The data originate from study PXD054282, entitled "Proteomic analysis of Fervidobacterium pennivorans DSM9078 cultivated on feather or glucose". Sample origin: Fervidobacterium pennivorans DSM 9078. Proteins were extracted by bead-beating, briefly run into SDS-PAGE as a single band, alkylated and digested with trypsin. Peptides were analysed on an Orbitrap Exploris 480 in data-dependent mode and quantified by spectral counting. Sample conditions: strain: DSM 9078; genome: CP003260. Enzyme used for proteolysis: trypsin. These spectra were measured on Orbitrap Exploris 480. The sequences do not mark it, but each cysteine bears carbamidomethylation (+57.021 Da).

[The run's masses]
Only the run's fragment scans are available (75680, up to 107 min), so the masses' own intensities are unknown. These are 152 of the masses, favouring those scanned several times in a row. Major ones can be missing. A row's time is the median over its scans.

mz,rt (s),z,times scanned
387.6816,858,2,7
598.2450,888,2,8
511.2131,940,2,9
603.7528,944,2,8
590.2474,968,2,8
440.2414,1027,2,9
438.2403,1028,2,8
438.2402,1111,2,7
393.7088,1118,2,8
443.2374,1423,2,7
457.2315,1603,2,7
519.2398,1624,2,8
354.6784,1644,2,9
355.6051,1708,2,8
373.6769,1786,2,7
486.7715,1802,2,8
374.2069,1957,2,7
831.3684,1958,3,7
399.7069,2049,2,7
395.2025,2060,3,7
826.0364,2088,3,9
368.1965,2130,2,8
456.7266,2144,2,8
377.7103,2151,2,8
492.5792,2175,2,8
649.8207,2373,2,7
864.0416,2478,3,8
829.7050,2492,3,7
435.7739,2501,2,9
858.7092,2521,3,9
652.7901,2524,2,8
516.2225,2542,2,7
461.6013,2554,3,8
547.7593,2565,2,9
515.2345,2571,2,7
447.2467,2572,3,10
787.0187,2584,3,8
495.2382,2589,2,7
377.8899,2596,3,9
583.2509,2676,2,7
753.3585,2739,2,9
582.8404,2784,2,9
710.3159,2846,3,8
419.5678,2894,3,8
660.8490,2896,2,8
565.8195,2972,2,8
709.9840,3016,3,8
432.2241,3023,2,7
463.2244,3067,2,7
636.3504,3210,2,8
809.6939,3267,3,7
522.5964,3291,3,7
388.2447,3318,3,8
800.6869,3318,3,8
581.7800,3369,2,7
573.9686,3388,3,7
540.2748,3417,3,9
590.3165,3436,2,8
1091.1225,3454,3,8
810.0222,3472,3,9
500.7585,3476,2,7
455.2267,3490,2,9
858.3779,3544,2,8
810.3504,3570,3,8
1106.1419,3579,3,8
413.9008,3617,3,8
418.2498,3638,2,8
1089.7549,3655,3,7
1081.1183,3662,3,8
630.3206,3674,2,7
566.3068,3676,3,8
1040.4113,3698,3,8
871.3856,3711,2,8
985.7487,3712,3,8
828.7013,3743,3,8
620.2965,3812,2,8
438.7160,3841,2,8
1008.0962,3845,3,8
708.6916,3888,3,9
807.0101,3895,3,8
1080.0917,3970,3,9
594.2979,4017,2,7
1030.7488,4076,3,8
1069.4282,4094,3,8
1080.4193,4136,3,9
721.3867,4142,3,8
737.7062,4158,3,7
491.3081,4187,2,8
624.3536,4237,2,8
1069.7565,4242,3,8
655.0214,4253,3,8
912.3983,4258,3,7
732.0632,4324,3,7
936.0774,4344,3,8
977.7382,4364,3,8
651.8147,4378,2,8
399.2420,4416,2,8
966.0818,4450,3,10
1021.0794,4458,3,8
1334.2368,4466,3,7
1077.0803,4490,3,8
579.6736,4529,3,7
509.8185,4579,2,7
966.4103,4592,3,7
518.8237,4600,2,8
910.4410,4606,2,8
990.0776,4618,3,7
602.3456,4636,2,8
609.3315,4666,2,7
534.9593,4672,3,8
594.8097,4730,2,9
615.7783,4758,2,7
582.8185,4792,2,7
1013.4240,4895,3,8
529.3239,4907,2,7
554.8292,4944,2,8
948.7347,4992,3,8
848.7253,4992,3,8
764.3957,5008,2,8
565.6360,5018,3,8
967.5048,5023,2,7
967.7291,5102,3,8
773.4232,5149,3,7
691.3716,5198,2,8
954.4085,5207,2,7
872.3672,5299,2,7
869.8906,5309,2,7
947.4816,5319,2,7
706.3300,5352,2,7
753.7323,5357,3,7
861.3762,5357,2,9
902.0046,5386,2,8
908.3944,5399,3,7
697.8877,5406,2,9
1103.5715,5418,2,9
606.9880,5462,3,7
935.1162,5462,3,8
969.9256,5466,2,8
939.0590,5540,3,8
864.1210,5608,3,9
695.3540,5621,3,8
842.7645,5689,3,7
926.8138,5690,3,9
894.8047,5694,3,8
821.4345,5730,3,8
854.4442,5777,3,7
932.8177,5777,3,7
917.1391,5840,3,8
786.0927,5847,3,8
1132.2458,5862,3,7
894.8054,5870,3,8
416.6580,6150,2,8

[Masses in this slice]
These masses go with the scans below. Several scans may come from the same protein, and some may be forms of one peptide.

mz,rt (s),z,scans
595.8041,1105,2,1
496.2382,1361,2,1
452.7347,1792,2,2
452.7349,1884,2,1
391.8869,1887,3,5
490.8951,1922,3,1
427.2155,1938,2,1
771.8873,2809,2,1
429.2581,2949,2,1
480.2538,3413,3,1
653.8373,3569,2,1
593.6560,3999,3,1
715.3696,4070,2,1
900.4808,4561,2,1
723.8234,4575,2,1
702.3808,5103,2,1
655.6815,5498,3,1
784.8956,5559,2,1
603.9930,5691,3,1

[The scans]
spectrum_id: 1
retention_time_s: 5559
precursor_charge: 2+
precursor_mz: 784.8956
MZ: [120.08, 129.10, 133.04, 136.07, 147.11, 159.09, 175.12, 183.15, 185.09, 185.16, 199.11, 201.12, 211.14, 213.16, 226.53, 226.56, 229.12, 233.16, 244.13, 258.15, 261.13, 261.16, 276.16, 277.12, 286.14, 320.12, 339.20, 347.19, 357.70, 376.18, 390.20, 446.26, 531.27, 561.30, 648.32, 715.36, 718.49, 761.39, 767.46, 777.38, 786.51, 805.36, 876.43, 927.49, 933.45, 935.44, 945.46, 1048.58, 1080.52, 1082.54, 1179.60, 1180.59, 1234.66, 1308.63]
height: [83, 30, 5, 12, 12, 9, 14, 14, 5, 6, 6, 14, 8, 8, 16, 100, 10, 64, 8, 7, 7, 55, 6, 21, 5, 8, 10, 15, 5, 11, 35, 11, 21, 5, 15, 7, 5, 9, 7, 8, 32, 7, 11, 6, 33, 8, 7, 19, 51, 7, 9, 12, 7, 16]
Assigned peaks: [(147.11, "y1"), (276.16, "y2"), (347.19, "y3"), (446.26, "y4"), (648.32, "y6"), (876.43, "y8"), (933.45, "y9"), (1080.52, "y10"), (1179.60, "y11"), (1308.63, "y12"), (261.16, "b2"), (390.20, "b3"), (129.10, "y1-H2O"), (258.15, "y2-H2O"), (233.16, "a2"), (201.12, "internal-IS"), (229.12, "internal-EV"), (277.12, "internal-FE"), (286.14, "internal-GDI"), (320.12, "internal-FGD"), (376.18, "internal-FEV"), (120.08, "F immonium")]
First choice: LFEVFGDISDVAEK
Confidence in the match: firm, 99%
Runners-up: -
Protein: DNA 3'-5' helicase (Ferpe_1733, H9UE43)

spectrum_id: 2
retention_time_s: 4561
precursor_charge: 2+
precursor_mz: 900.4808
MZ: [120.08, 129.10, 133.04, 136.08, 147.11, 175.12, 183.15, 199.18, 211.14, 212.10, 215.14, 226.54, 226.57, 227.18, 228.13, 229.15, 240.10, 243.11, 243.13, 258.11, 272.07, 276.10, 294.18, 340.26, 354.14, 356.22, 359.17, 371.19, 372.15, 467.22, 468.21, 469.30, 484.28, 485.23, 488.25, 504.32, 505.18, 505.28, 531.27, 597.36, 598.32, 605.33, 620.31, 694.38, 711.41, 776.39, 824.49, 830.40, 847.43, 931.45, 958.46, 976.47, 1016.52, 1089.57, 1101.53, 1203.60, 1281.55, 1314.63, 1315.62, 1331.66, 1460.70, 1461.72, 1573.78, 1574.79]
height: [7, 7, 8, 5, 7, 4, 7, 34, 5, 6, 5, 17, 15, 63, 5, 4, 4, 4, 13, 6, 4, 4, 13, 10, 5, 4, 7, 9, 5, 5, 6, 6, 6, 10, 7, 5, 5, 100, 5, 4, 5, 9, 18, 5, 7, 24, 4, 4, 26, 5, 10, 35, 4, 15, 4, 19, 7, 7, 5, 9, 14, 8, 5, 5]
Assigned peaks: [(147.11, "y1"), (294.18, "y2"), (505.28, "y4"), (620.31, "y5"), (776.39, "y7"), (847.43, "y8"), (976.47, "y9"), (1089.57, "y10"), (1203.60, "y11"), (1331.66, "y12"), (1460.70, "y13"), (1573.78, "y14"), (227.18, "b2"), (340.26, "b3"), (469.30, "b4"), (597.36, "b5"), (711.41, "b6"), (824.49, "b7"), (129.10, "y1-H2O"), (488.25, "y4-NH3"), (830.40, "y8-NH3"), (958.46, "y9-H2O"), (1314.63, "y12-NH3"), (694.38, "b6-NH3"), (199.18, "a2"), (212.10, "internal-PN"), (215.14, "internal-IE-CO"), (228.13, "internal-NI"), (240.10, "internal-EQ-H2O"), (243.11, "internal-QN"), (243.13, "internal-IE"), (258.11, "internal-EQ"), (354.14, "internal-EQN-H2O"), (356.22, "internal-LIE"), (359.17, "internal-PNF"), (371.19, "internal-IEQ"), (372.15, "internal-EQN"), (484.28, "internal-LIEQ"), (485.23, "internal-IEQN"), (120.08, "F immonium"), (1574.79, "y14 iso1")]
First choice: ILIEQNIEAGVDPNFK
Confidence in the match: firm, 99%
Runners-up: -
Protein: DNA 3'-5' helicase (Ferpe_1733, H9UE43)

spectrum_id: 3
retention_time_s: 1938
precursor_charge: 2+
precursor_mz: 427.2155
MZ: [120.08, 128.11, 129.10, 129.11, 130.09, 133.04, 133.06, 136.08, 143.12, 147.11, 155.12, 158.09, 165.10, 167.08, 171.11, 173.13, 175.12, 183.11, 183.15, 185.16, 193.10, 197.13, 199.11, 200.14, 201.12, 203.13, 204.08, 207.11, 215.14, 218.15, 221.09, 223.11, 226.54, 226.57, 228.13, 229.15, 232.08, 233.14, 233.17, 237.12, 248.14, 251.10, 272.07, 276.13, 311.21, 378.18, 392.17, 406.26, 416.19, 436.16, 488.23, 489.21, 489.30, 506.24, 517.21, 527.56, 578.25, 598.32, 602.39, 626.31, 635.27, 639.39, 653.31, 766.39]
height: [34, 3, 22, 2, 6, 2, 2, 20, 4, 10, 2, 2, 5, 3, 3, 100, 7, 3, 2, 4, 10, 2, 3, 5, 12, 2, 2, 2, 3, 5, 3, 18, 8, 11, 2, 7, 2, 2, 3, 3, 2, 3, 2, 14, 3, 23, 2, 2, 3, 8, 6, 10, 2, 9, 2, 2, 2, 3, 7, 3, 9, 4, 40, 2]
Assigned peaks: [(147.11, "y1"), (218.15, "y2"), (378.18, "y3"), (506.24, "y4"), (653.31, "y5"), (766.39, "y6"), (201.12, "b2"), (129.10, "y1-H2O"), (130.09, "y1-NH3"), (200.14, "y2-H2O"), (488.23, "y4-H2O"), (489.21, "y4-NH3"), (183.11, "b2-H2O"), (173.13, "a2"), (204.08, "internal-CA-CO"), (232.08, "internal-CA"), (276.13, "internal-FQ"), (436.16, "internal-FQC"), (120.08, "F immonium"), (133.04, "C(cam) immonium")]
First choice: SLFQCAK
Confidence in the match: firm, 99%
Runners-up: -
Protein: DNA 3'-5' helicase (Ferpe_1733, H9UE43)

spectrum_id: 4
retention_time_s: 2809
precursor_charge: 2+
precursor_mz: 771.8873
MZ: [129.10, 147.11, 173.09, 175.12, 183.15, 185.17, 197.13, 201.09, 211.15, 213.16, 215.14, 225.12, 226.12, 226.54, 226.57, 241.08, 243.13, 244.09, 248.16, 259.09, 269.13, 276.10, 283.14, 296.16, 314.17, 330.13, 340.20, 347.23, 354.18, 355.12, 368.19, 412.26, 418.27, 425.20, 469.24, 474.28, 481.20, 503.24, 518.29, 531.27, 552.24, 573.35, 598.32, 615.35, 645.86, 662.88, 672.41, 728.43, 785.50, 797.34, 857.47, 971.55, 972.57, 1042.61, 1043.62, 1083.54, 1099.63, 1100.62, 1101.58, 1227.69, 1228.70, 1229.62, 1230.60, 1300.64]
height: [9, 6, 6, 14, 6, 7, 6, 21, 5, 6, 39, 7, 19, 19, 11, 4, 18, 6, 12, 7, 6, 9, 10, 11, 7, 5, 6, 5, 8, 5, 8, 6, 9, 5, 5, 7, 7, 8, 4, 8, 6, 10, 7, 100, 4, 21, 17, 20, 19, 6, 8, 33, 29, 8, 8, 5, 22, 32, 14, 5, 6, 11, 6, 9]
Assigned peaks: [(147.11, "y1"), (248.16, "y2"), (347.23, "y3"), (518.29, "y5"), (615.35, "y6"), (728.43, "y7"), (857.47, "y8"), (1300.64, "y12"), (243.13, "b2"), (314.17, "b3"), (129.10, "y1-H2O"), (598.32, "y6-NH3"), (1083.54, "y10-NH3"), (225.12, "b2-H2O"), (296.16, "b3-H2O"), (425.20, "b4-H2O"), (797.34, "b7-H2O"), (215.14, "a2"), (269.13, "internal-PGN"), (330.13, "internal-AEE"), (368.19, "internal-PGNV"), (469.24, "internal-PGNVT")]
First choice: ELAEENELPGNVTK
Confidence in the match: firm, 99%
Runners-up: -
Protein: DNA 3'-5' helicase (Ferpe_1733, H9UE43)

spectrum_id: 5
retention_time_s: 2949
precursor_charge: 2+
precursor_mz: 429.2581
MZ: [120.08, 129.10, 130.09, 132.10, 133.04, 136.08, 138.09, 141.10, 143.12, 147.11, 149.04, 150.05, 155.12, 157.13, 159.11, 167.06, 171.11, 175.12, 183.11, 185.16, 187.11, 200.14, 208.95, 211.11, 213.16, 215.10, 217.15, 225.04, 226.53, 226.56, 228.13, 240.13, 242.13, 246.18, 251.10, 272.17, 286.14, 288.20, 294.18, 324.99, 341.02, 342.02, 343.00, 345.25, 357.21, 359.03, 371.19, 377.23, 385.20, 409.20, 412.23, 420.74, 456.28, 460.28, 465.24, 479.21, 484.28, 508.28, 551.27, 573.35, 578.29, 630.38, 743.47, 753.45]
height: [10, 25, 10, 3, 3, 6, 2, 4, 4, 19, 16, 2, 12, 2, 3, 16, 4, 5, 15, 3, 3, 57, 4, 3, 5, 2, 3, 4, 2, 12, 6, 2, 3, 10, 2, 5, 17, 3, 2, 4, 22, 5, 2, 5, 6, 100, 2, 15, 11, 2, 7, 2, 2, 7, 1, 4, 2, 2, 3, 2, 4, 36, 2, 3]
Assigned peaks: [(147.11, "y1"), (246.18, "y2"), (345.25, "y3"), (460.28, "y4"), (630.38, "y6"), (743.47, "y7"), (228.13, "b2"), (129.10, "y1-H2O"), (130.09, "y1-NH3"), (211.11, "b2-NH3"), (200.14, "a2"), (420.74, "p-NH3^2+"), (286.14, "internal-GID")]
First choice: NLGIDVVK
Confidence in the match: firm, 99%
Runners-up: -
Protein: Thymidylate kinase (tmk, H9UC40)

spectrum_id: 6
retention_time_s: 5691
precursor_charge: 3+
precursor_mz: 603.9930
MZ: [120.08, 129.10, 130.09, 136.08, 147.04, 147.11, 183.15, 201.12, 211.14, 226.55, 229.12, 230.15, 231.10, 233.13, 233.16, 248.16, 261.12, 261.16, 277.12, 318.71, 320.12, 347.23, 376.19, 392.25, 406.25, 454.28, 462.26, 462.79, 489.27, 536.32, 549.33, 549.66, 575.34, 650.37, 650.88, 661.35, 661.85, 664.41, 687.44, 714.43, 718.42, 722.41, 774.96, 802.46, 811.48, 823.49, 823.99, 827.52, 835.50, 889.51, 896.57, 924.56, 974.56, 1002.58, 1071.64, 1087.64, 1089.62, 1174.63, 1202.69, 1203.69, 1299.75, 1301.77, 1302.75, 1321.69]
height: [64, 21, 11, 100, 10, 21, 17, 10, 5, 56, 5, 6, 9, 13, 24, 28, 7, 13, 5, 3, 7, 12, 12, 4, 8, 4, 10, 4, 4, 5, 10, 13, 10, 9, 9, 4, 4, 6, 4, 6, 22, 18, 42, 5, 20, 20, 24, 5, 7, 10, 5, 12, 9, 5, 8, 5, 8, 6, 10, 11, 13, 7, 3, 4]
Relative to scan 1, this peptide measures about 241.18 Da heavier. Recurring here: that scan's b2 and y1. Shifted by that mass: that scan's y4 to 687.44 (y6 here), y6 to 889.51 (y8 here), y9 to 1174.63 (y11 here), y10 to 1321.69 (y12 here).
Assigned peaks: [(147.11, "y1"), (687.44, "y6"), (802.46, "y7"), (889.51, "y8"), (1002.58, "y9"), (1174.63, "y11"), (1321.69, "y12"), (661.35, "y12^2+"), (261.16, "b2"), (489.27, "b4"), (129.10, "y1-H2O"), (130.09, "y1-NH3"), (233.16, "a2"), (320.12, "internal-FGD"), (376.19, "internal-FEV"), (120.08, "F immonium"), (661.85, "y12^2+ iso1")]
First choice: LFEVFGDISDVAEKIK
Confidence in the match: firm, 99%
Runners-up: -
Protein: DNA 3'-5' helicase (Ferpe_1733, H9UE43)
Probable co-eluting peptide: YPLSRPLFIFIDVTK/3 at m/z 603.68, with y2 248.16, b2 261.12, y3 347.23, y4 462.26, y5 575.34, y6 722.41

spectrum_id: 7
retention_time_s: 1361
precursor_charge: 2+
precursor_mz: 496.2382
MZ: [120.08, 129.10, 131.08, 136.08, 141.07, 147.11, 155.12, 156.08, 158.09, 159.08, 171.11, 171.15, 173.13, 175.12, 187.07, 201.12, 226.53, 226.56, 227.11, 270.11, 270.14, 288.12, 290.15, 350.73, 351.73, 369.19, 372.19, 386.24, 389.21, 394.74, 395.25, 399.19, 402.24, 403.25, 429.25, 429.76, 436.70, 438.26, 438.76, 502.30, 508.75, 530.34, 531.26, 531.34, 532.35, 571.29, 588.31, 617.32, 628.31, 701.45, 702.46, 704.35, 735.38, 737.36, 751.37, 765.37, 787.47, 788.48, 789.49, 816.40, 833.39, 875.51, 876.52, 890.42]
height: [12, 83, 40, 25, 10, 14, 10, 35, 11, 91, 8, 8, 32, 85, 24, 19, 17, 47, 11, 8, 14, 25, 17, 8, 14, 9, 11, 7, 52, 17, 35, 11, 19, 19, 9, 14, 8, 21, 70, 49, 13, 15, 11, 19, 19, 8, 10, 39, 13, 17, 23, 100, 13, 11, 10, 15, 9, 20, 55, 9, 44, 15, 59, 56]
Assigned peaks: [(175.12, "y1"), (290.15, "y2"), (389.21, "y3"), (502.30, "y4"), (617.32, "y5"), (704.35, "y6"), (833.39, "y7"), (890.42, "y8"), (159.08, "b2"), (288.12, "b3"), (158.09, "y1-NH3"), (372.19, "y3-NH3"), (436.70, "y8-H2O^2+"), (141.07, "b2-H2O"), (270.11, "b3-H2O"), (131.08, "a2")]
First choice: TGESDIVDR
Confidence in the match: firm, 99%
Runners-up: -
Protein: DNA 3'-5' helicase (Ferpe_1733, H9UE43)

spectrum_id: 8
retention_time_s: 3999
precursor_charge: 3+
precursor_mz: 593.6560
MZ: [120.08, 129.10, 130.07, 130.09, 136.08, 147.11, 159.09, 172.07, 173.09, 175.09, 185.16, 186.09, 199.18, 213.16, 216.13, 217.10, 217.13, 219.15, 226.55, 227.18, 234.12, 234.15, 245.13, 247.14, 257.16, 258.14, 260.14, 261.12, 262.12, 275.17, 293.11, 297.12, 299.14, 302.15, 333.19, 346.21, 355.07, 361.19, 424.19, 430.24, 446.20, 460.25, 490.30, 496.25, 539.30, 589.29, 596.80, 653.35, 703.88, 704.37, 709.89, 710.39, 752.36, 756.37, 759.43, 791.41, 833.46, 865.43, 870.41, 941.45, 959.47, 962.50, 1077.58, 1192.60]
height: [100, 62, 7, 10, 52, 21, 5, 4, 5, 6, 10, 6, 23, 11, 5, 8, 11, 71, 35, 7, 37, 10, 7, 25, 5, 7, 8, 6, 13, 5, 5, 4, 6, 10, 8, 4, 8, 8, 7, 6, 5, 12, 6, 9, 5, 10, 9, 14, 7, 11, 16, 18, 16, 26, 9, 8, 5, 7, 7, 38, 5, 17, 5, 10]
Assigned peaks: [(147.11, "y1"), (234.15, "y2"), (791.41, "y7"), (460.25, "y8^2+"), (1077.58, "y10"), (539.30, "y10^2+"), (1192.60, "y11"), (596.80, "y11^2+"), (653.35, "y12^2+"), (709.89, "y13^2+"), (759.43, "y14^2+"), (262.12, "b2"), (361.19, "b3"), (129.10, "y1-H2O"), (130.09, "y1-NH3"), (216.13, "y2-H2O"), (234.12, "a2"), (333.19, "a3"), (120.08, "F immonium"), (710.39, "y13^2+ iso1")]
First choice: NFVLIDGTKDVETISK
Confidence in the match: firm, 99%
Runners-up: -
Protein: Thymidylate kinase (tmk, H9UC40)
Probable co-eluting peptide: FVANPYYWK/2 at m/z 594.30, with b2 247.14, y3 496.25, y5 756.37, y6 870.41, y7 941.45

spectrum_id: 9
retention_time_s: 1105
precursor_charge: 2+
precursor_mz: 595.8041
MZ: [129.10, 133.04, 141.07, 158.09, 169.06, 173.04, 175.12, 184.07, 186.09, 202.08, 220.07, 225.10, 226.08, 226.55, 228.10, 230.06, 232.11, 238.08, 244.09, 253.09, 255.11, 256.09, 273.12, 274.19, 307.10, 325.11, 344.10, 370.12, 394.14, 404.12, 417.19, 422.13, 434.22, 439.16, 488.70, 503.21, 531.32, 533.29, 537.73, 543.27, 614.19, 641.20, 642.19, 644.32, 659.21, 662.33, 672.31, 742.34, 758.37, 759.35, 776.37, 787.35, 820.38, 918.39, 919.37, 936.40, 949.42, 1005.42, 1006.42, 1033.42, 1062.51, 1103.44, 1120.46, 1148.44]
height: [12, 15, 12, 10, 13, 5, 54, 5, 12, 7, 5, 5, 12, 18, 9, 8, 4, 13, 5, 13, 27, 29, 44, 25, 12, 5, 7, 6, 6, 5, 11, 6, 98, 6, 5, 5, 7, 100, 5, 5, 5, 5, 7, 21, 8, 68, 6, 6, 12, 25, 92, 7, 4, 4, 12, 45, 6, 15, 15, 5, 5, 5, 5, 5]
Assigned peaks: [(175.12, "y1"), (820.38, "y7"), (949.42, "y8"), (1062.51, "y9"), (158.09, "y1-NH3"), (273.12, "y2-NH3")]
First choice: KLESLSENDR
Confidence in the match: good, 90%
Runners-up: -
Protein: DNA 3'-5' helicase (Ferpe_1733, H9UE43)

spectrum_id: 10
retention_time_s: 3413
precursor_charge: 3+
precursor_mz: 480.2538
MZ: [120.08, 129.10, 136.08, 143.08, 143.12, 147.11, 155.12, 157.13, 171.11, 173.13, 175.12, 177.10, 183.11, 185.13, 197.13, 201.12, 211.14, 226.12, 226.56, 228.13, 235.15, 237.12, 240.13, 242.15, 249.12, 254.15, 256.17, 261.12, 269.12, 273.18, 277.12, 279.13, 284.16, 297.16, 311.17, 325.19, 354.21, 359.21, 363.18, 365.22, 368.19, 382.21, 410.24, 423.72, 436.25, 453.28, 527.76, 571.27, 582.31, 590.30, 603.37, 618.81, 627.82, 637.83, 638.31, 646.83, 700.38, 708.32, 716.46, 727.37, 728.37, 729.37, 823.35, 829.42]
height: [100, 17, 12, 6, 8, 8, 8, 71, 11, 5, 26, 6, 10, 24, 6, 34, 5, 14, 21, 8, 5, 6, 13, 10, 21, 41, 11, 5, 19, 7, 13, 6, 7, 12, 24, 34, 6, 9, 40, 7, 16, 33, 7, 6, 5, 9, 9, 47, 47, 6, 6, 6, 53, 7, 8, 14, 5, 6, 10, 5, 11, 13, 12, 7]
Assigned peaks: [(175.12, "y1"), (363.18, "y5^2+"), (527.76, "y8^2+"), (571.27, "y9^2+"), (627.82, "y10^2+"), (185.13, "b2"), (708.32, "y5-NH3"), (823.35, "y6-NH3"), (618.81, "y10-H2O^2+"), (157.13, "a2"), (120.08, "F immonium")]
First choice: AIISTIDSFCRR
Confidence in the match: firm, 98%
Runners-up: -
Protein: DNA 3'-5' helicase (Ferpe_1733, H9UE43)

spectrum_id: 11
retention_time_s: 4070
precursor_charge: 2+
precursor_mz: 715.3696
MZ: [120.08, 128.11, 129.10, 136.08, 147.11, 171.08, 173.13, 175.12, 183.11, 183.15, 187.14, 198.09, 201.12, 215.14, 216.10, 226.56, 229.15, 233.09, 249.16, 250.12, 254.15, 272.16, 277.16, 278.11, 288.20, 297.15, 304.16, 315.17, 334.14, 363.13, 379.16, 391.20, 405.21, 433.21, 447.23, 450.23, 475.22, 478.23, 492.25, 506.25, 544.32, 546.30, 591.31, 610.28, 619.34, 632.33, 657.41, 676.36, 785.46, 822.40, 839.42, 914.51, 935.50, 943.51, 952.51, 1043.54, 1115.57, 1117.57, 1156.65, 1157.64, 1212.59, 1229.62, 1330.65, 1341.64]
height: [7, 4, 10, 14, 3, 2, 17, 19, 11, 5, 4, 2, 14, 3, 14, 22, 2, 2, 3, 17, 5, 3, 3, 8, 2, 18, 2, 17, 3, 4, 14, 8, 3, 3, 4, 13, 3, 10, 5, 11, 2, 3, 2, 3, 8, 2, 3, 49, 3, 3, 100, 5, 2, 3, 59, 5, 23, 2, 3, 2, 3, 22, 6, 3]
Assigned peaks: [(175.12, "y1"), (304.16, "y2"), (405.21, "y3"), (506.25, "y4"), (619.34, "y5"), (676.36, "y6"), (839.42, "y7"), (952.51, "y8"), (1115.57, "y9"), (1229.62, "y10"), (1330.65, "y11"), (201.12, "b2"), (315.17, "b3"), (478.23, "b4"), (591.31, "b5"), (822.40, "y7-NH3"), (1212.59, "y10-NH3"), (183.11, "b2-H2O"), (297.15, "b3-H2O"), (173.13, "a2"), (450.23, "a4"), (187.14, "internal-LT-CO"), (198.09, "internal-TN-H2O"), (215.14, "internal-LT"), (216.10, "internal-TN"), (249.16, "internal-YL-CO"), (250.12, "internal-NY-CO"), (254.15, "internal-GLT-H2O"), (272.16, "internal-GLT"), (277.16, "internal-YL"), (278.11, "internal-NY"), (379.16, "internal-TNY"), (391.20, "internal-NYL"), (492.25, "internal-TNYL"), (136.08, "Y immonium")]
First choice: VTNYLYGLTTER
Confidence in the match: firm, 99%
Runners-up: -
Protein: DNA 3'-5' helicase (Ferpe_1733, H9UE43)

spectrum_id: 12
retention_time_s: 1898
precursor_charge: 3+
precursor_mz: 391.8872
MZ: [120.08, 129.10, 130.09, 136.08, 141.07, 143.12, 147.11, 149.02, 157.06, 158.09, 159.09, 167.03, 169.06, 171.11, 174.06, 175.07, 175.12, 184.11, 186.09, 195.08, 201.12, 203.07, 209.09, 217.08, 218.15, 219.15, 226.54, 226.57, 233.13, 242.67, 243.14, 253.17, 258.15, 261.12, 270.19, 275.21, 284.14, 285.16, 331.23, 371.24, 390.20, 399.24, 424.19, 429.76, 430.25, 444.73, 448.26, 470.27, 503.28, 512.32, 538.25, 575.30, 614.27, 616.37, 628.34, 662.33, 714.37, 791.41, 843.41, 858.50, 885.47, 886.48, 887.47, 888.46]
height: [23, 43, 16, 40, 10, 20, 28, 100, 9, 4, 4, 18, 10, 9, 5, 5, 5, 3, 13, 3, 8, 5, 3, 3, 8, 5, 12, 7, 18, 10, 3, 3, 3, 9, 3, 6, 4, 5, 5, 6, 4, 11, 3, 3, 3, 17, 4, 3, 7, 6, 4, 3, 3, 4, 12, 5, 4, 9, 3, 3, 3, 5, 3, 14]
Assigned peaks: [(147.11, "y1"), (218.15, "y2"), (331.23, "y3"), (575.30, "y5"), (662.33, "y6"), (270.19, "b2"), (399.24, "b3"), (512.32, "b4"), (714.37, "b6"), (843.41, "b7"), (129.10, "y1-H2O"), (130.09, "y1-NH3"), (201.12, "y2-NH3"), (253.17, "b2-NH3"), (371.24, "a3")]
First choice: IRELSDELAK
Confidence in the match: firm, 99%
Runners-up: -
Protein: DNA 3'-5' helicase (Ferpe_1733, H9UE43)
Probable co-eluting peptide: SDINKIINEK/3 at m/z 391.89, with b2 203.07, y3 390.20, y4 503.28, y5 616.37, y7 858.50

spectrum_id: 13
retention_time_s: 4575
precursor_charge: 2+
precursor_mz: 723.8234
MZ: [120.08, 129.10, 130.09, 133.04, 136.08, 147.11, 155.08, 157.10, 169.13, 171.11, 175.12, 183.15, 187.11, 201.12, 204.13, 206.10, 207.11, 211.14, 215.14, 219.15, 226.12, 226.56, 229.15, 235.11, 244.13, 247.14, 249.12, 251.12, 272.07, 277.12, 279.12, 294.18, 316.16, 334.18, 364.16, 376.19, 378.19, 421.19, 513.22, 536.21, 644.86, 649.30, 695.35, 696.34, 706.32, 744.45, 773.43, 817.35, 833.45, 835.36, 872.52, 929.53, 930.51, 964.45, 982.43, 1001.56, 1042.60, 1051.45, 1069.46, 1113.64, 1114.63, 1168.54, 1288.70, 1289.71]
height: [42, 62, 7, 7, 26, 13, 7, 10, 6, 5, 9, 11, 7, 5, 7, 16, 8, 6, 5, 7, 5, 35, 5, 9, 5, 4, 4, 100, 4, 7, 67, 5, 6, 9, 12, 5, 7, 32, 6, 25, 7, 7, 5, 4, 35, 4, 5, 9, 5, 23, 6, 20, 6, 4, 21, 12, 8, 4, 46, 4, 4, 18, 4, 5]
Assigned peaks: [(147.11, "y1"), (204.13, "y2"), (364.16, "y3"), (421.19, "y4"), (536.21, "y5"), (649.30, "y6"), (706.32, "y7"), (835.36, "y8"), (982.43, "y9"), (1069.46, "y10"), (1168.54, "y11"), (279.12, "b2"), (378.19, "b3"), (129.10, "y1-H2O"), (130.09, "y1-NH3"), (187.11, "y2-NH3"), (817.35, "y8-H2O"), (1051.45, "y10-H2O"), (251.12, "a2"), (171.11, "internal-GI"), (207.11, "internal-SF-CO"), (219.15, "internal-FV-CO"), (235.11, "internal-SF"), (247.14, "internal-FV"), (249.12, "internal-FE-CO"), (277.12, "internal-FE"), (316.16, "internal-FVS-H2O"), (334.18, "internal-FVS"), (120.08, "F immonium"), (133.04, "C(cam) immonium")]
First choice: MFVSFEGIDGCGK
Confidence in the match: firm, 99%
Runners-up: -
Protein: Thymidylate kinase (tmk, H9UC40)

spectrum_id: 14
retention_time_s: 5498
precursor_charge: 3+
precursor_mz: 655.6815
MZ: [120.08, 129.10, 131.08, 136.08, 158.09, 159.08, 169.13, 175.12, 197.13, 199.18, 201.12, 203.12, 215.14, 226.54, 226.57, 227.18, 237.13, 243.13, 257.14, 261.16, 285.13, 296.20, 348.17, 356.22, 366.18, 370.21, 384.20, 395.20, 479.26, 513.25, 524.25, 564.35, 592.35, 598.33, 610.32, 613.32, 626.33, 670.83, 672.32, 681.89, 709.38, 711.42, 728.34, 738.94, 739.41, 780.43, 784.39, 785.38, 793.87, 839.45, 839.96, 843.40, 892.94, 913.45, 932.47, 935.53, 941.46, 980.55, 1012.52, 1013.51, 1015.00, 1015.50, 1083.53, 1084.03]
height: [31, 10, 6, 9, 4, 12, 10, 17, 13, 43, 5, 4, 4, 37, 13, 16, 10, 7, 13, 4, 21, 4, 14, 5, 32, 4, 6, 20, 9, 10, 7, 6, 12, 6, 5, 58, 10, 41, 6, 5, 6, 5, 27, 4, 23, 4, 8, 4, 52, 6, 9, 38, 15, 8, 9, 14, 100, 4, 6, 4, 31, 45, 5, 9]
Assigned peaks: [(261.16, "y2"), (131.08, "y2^2+"), (610.32, "y5"), (709.38, "y6"), (780.43, "y7"), (681.89, "y12^2+"), (839.45, "y15^2+"), (159.08, "b2"), (129.10, "y1-H2O"), (120.08, "F immonium")]
First choice: TGESDIVDRIVAVTFTNK
Confidence in the match: good, 90%
Runners-up: -
Protein: DNA 3'-5' helicase (Ferpe_1733, H9UE43)

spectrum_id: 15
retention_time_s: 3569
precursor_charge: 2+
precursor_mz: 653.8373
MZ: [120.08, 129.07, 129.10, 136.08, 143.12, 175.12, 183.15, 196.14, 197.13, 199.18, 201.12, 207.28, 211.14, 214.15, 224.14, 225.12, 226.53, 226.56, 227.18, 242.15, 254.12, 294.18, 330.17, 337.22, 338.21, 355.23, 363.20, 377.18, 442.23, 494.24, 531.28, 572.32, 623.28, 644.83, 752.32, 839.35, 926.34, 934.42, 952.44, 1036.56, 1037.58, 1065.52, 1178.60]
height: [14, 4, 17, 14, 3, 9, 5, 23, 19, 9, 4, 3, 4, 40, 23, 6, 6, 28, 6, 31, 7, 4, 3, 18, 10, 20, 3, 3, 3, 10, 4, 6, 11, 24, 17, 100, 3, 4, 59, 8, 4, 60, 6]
Assigned peaks: [(175.12, "y1"), (363.20, "y3"), (494.24, "y4"), (623.28, "y5"), (752.32, "y6"), (839.35, "y7"), (952.44, "y8"), (1065.52, "y9"), (1178.60, "y10"), (242.15, "b2"), (355.23, "b3"), (934.42, "y8-H2O"), (224.14, "b2-H2O"), (225.12, "b2-NH3"), (337.22, "b3-H2O"), (338.21, "b3-NH3"), (214.15, "a2"), (644.83, "p-H2O^2+"), (199.18, "internal-LL-CO"), (201.12, "internal-IS"), (227.18, "internal-LL")]
First choice: QLLISEEMTSR
Confidence in the match: firm, 99%
Runners-up: -
Protein: Thymidylate kinase (tmk, H9UC40)

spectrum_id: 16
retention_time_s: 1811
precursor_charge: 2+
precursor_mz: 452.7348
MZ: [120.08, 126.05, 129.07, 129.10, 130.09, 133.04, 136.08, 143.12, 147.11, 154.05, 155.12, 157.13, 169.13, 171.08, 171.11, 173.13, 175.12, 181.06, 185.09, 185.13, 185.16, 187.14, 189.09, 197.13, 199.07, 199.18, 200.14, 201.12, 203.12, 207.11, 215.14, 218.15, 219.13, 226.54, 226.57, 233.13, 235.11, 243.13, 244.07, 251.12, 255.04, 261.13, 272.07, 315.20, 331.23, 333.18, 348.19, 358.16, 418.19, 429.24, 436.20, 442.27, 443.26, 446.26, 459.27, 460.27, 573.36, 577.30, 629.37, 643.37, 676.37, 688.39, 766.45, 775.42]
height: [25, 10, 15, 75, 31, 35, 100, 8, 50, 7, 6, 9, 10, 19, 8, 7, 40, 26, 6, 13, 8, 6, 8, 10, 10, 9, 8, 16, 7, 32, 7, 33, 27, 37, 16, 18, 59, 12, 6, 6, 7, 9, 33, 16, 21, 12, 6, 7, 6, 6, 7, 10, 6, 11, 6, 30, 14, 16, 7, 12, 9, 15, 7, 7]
Against scan 12, the neutral mass is about 269.18 Da lighter. Shared peaks include that scan's y1, y2 and y3. Moved by the same mass: scan 12's b4 to 243.13 (b2 here).
Assigned peaks: [(147.11, "y1"), (218.15, "y2"), (331.23, "y3"), (460.27, "y4"), (775.42, "y7"), (243.13, "b2"), (129.10, "y1-H2O"), (130.09, "y1-NH3"), (200.14, "y2-H2O"), (201.12, "y2-NH3"), (442.27, "y4-H2O"), (215.14, "a2")]
First choice: ELSDELAK
Confidence in the match: good, 90%
Runners-up: -
Protein: DNA 3'-5' helicase (Ferpe_1733, H9UE43)

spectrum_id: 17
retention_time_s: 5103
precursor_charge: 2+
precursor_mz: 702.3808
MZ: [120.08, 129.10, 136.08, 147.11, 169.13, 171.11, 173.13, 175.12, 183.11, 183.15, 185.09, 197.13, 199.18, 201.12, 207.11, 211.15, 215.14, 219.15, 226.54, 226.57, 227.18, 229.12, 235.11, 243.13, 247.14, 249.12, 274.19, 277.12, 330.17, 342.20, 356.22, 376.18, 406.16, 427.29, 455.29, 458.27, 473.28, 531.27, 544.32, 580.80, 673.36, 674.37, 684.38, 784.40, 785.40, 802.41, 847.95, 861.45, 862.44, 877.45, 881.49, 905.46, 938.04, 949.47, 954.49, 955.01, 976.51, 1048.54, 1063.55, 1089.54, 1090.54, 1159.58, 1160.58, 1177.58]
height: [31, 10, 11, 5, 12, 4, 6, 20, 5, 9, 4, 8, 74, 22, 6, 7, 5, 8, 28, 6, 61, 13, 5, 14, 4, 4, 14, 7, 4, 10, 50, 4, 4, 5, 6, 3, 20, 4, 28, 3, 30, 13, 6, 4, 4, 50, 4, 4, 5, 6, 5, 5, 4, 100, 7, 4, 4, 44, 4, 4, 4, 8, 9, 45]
Assigned peaks: [(175.12, "y1"), (473.28, "y5"), (544.32, "y6"), (673.36, "y7"), (802.41, "y8"), (949.47, "y9"), (1048.54, "y10"), (1177.58, "y11"), (227.18, "b2"), (356.22, "b3"), (455.29, "b4"), (1159.58, "y11-H2O"), (199.18, "a2"), (427.29, "a4"), (201.12, "internal-EV-CO"), (215.14, "internal-LE-CO"), (219.15, "internal-VF-CO"), (229.12, "internal-EV"), (243.13, "internal-LE"), (247.14, "internal-VF"), (249.12, "internal-FE-CO"), (277.12, "internal-FE"), (342.20, "internal-LEV"), (376.18, "internal-EVF"), (406.16, "internal-FEE"), (120.08, "F immonium"), (1160.58, "y11-H2O iso1")]
First choice: LLEVFEEAGGALR
Confidence in the match: firm, 99%
Runners-up: -
Protein: DNA 3'-5' helicase (Ferpe_1733, H9UE43)

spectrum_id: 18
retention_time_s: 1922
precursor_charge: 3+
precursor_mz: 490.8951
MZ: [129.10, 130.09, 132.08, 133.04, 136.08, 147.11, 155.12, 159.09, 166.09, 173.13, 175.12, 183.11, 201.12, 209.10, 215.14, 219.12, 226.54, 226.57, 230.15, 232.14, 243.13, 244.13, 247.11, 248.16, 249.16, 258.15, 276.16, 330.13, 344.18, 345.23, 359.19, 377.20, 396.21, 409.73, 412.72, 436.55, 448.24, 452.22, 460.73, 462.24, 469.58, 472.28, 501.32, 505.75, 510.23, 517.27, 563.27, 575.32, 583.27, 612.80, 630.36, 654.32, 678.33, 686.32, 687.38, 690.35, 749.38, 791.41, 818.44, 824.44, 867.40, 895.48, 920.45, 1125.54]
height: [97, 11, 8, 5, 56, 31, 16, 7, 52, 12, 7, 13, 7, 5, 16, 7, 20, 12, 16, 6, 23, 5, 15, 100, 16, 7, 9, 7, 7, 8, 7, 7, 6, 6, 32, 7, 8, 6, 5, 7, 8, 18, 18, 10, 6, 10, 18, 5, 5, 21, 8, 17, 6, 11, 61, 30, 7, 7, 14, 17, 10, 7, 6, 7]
Assigned peaks: [(147.11, "y1"), (276.16, "y2"), (678.33, "y5"), (791.41, "y6"), (396.21, "y6^2+"), (920.45, "y7"), (460.73, "y7^2+"), (517.27, "y8^2+"), (129.10, "y1-H2O"), (130.09, "y1-NH3"), (258.15, "y2-H2O"), (452.22, "y7-NH3^2+"), (133.04, "C(cam) immonium"), (136.08, "Y immonium")]
First choice: NCYLELCKNEK
Confidence in the match: firm, 99%
Runners-up: -
Protein: Thymidylate kinase (tmk, H9UC40)

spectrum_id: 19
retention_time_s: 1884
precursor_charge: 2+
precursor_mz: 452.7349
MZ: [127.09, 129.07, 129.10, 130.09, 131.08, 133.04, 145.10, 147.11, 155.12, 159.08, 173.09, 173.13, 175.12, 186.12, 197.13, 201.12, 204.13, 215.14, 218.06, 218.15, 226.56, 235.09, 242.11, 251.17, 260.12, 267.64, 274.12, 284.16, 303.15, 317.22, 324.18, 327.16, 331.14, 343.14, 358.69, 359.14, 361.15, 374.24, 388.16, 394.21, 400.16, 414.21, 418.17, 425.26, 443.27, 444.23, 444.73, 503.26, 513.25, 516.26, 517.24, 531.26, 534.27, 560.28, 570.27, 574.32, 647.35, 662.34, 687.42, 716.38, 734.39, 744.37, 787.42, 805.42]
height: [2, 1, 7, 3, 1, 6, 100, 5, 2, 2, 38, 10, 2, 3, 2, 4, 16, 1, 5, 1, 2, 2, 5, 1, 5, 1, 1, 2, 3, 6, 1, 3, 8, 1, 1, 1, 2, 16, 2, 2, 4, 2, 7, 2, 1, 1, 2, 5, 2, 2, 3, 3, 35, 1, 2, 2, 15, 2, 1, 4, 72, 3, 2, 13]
Assigned peaks: [(147.11, "y1"), (218.15, "y2"), (317.22, "y3"), (662.34, "y6"), (129.10, "y1-H2O"), (130.09, "y1-NH3"), (201.12, "y2-NH3"), (516.26, "y5-NH3"), (215.14, "a2"), (444.23, "p-NH3^2+")]
First choice: EIEESVAK
Confidence in the match: tentative, 45%
Runners-up: ELSDELAK (speculative, 5%)
Protein: AAA-ATPase-like domain-containing protein (Ferpe_1723, H9UE36), if the peptide is right

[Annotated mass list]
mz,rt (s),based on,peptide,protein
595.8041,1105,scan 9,KLESLSENDR,DNA 3'-5' helicase (H9UE43)
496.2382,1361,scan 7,TGESDIVDR,DNA 3'-5' helicase (H9UE43)
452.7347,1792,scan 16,ELSDELAK,DNA 3'-5' helicase (H9UE43)
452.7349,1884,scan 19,EIEESVAK (only a guess),"AAA-ATPase-like domain-containing protein (H9UE36), if the peptide is right"
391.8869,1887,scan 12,IRELSDELAK,DNA 3'-5' helicase (H9UE43)
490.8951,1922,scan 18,NCYLELCKNEK,tmk
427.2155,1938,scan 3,SLFQCAK,DNA 3'-5' helicase (H9UE43)
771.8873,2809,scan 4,ELAEENELPGNVTK,DNA 3'-5' helicase (H9UE43)
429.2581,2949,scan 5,NLGIDVVK,tmk
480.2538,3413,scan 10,AIISTIDSFCRR,DNA 3'-5' helicase (H9UE43)
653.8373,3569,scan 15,QLLISEEMTSR,tmk
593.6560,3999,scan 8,NFVLIDGTKDVETISK,tmk
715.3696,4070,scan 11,VTNYLYGLTTER,DNA 3'-5' helicase (H9UE43)
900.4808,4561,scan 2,ILIEQNIEAGVDPNFK,DNA 3'-5' helicase (H9UE43)
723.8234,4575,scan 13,MFVSFEGIDGCGK,tmk
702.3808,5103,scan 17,LLEVFEEAGGALR,DNA 3'-5' helicase (H9UE43)
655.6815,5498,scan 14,TGESDIVDRIVAVTFTNK,DNA 3'-5' helicase (H9UE43)
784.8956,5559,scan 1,LFEVFGDISDVAEK,DNA 3'-5' helicase (H9UE43)
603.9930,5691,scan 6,LFEVFGDISDVAEKIK,DNA 3'-5' helicase (H9UE43)

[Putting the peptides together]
- Scans 1, 2, 3, 4, 6, 7, 9, 10, 11, 12, 14, 16 and 17: 13 peptides of DNA 3'-5' helicase (Ferpe_1733, H9UE43). These scans cover residues 56-73, 89-98, 113-140, 179-190, 194-203, 211-226, 245-257 and 697-717 of its 1222 residues.
- Scans 5, 8, 13, 15 and 18: 5 peptides of Thymidylate kinase (tmk, H9UC40). These scans cover residues 1-13, 48-58, 104-111 and 161-187 of its 199 residues.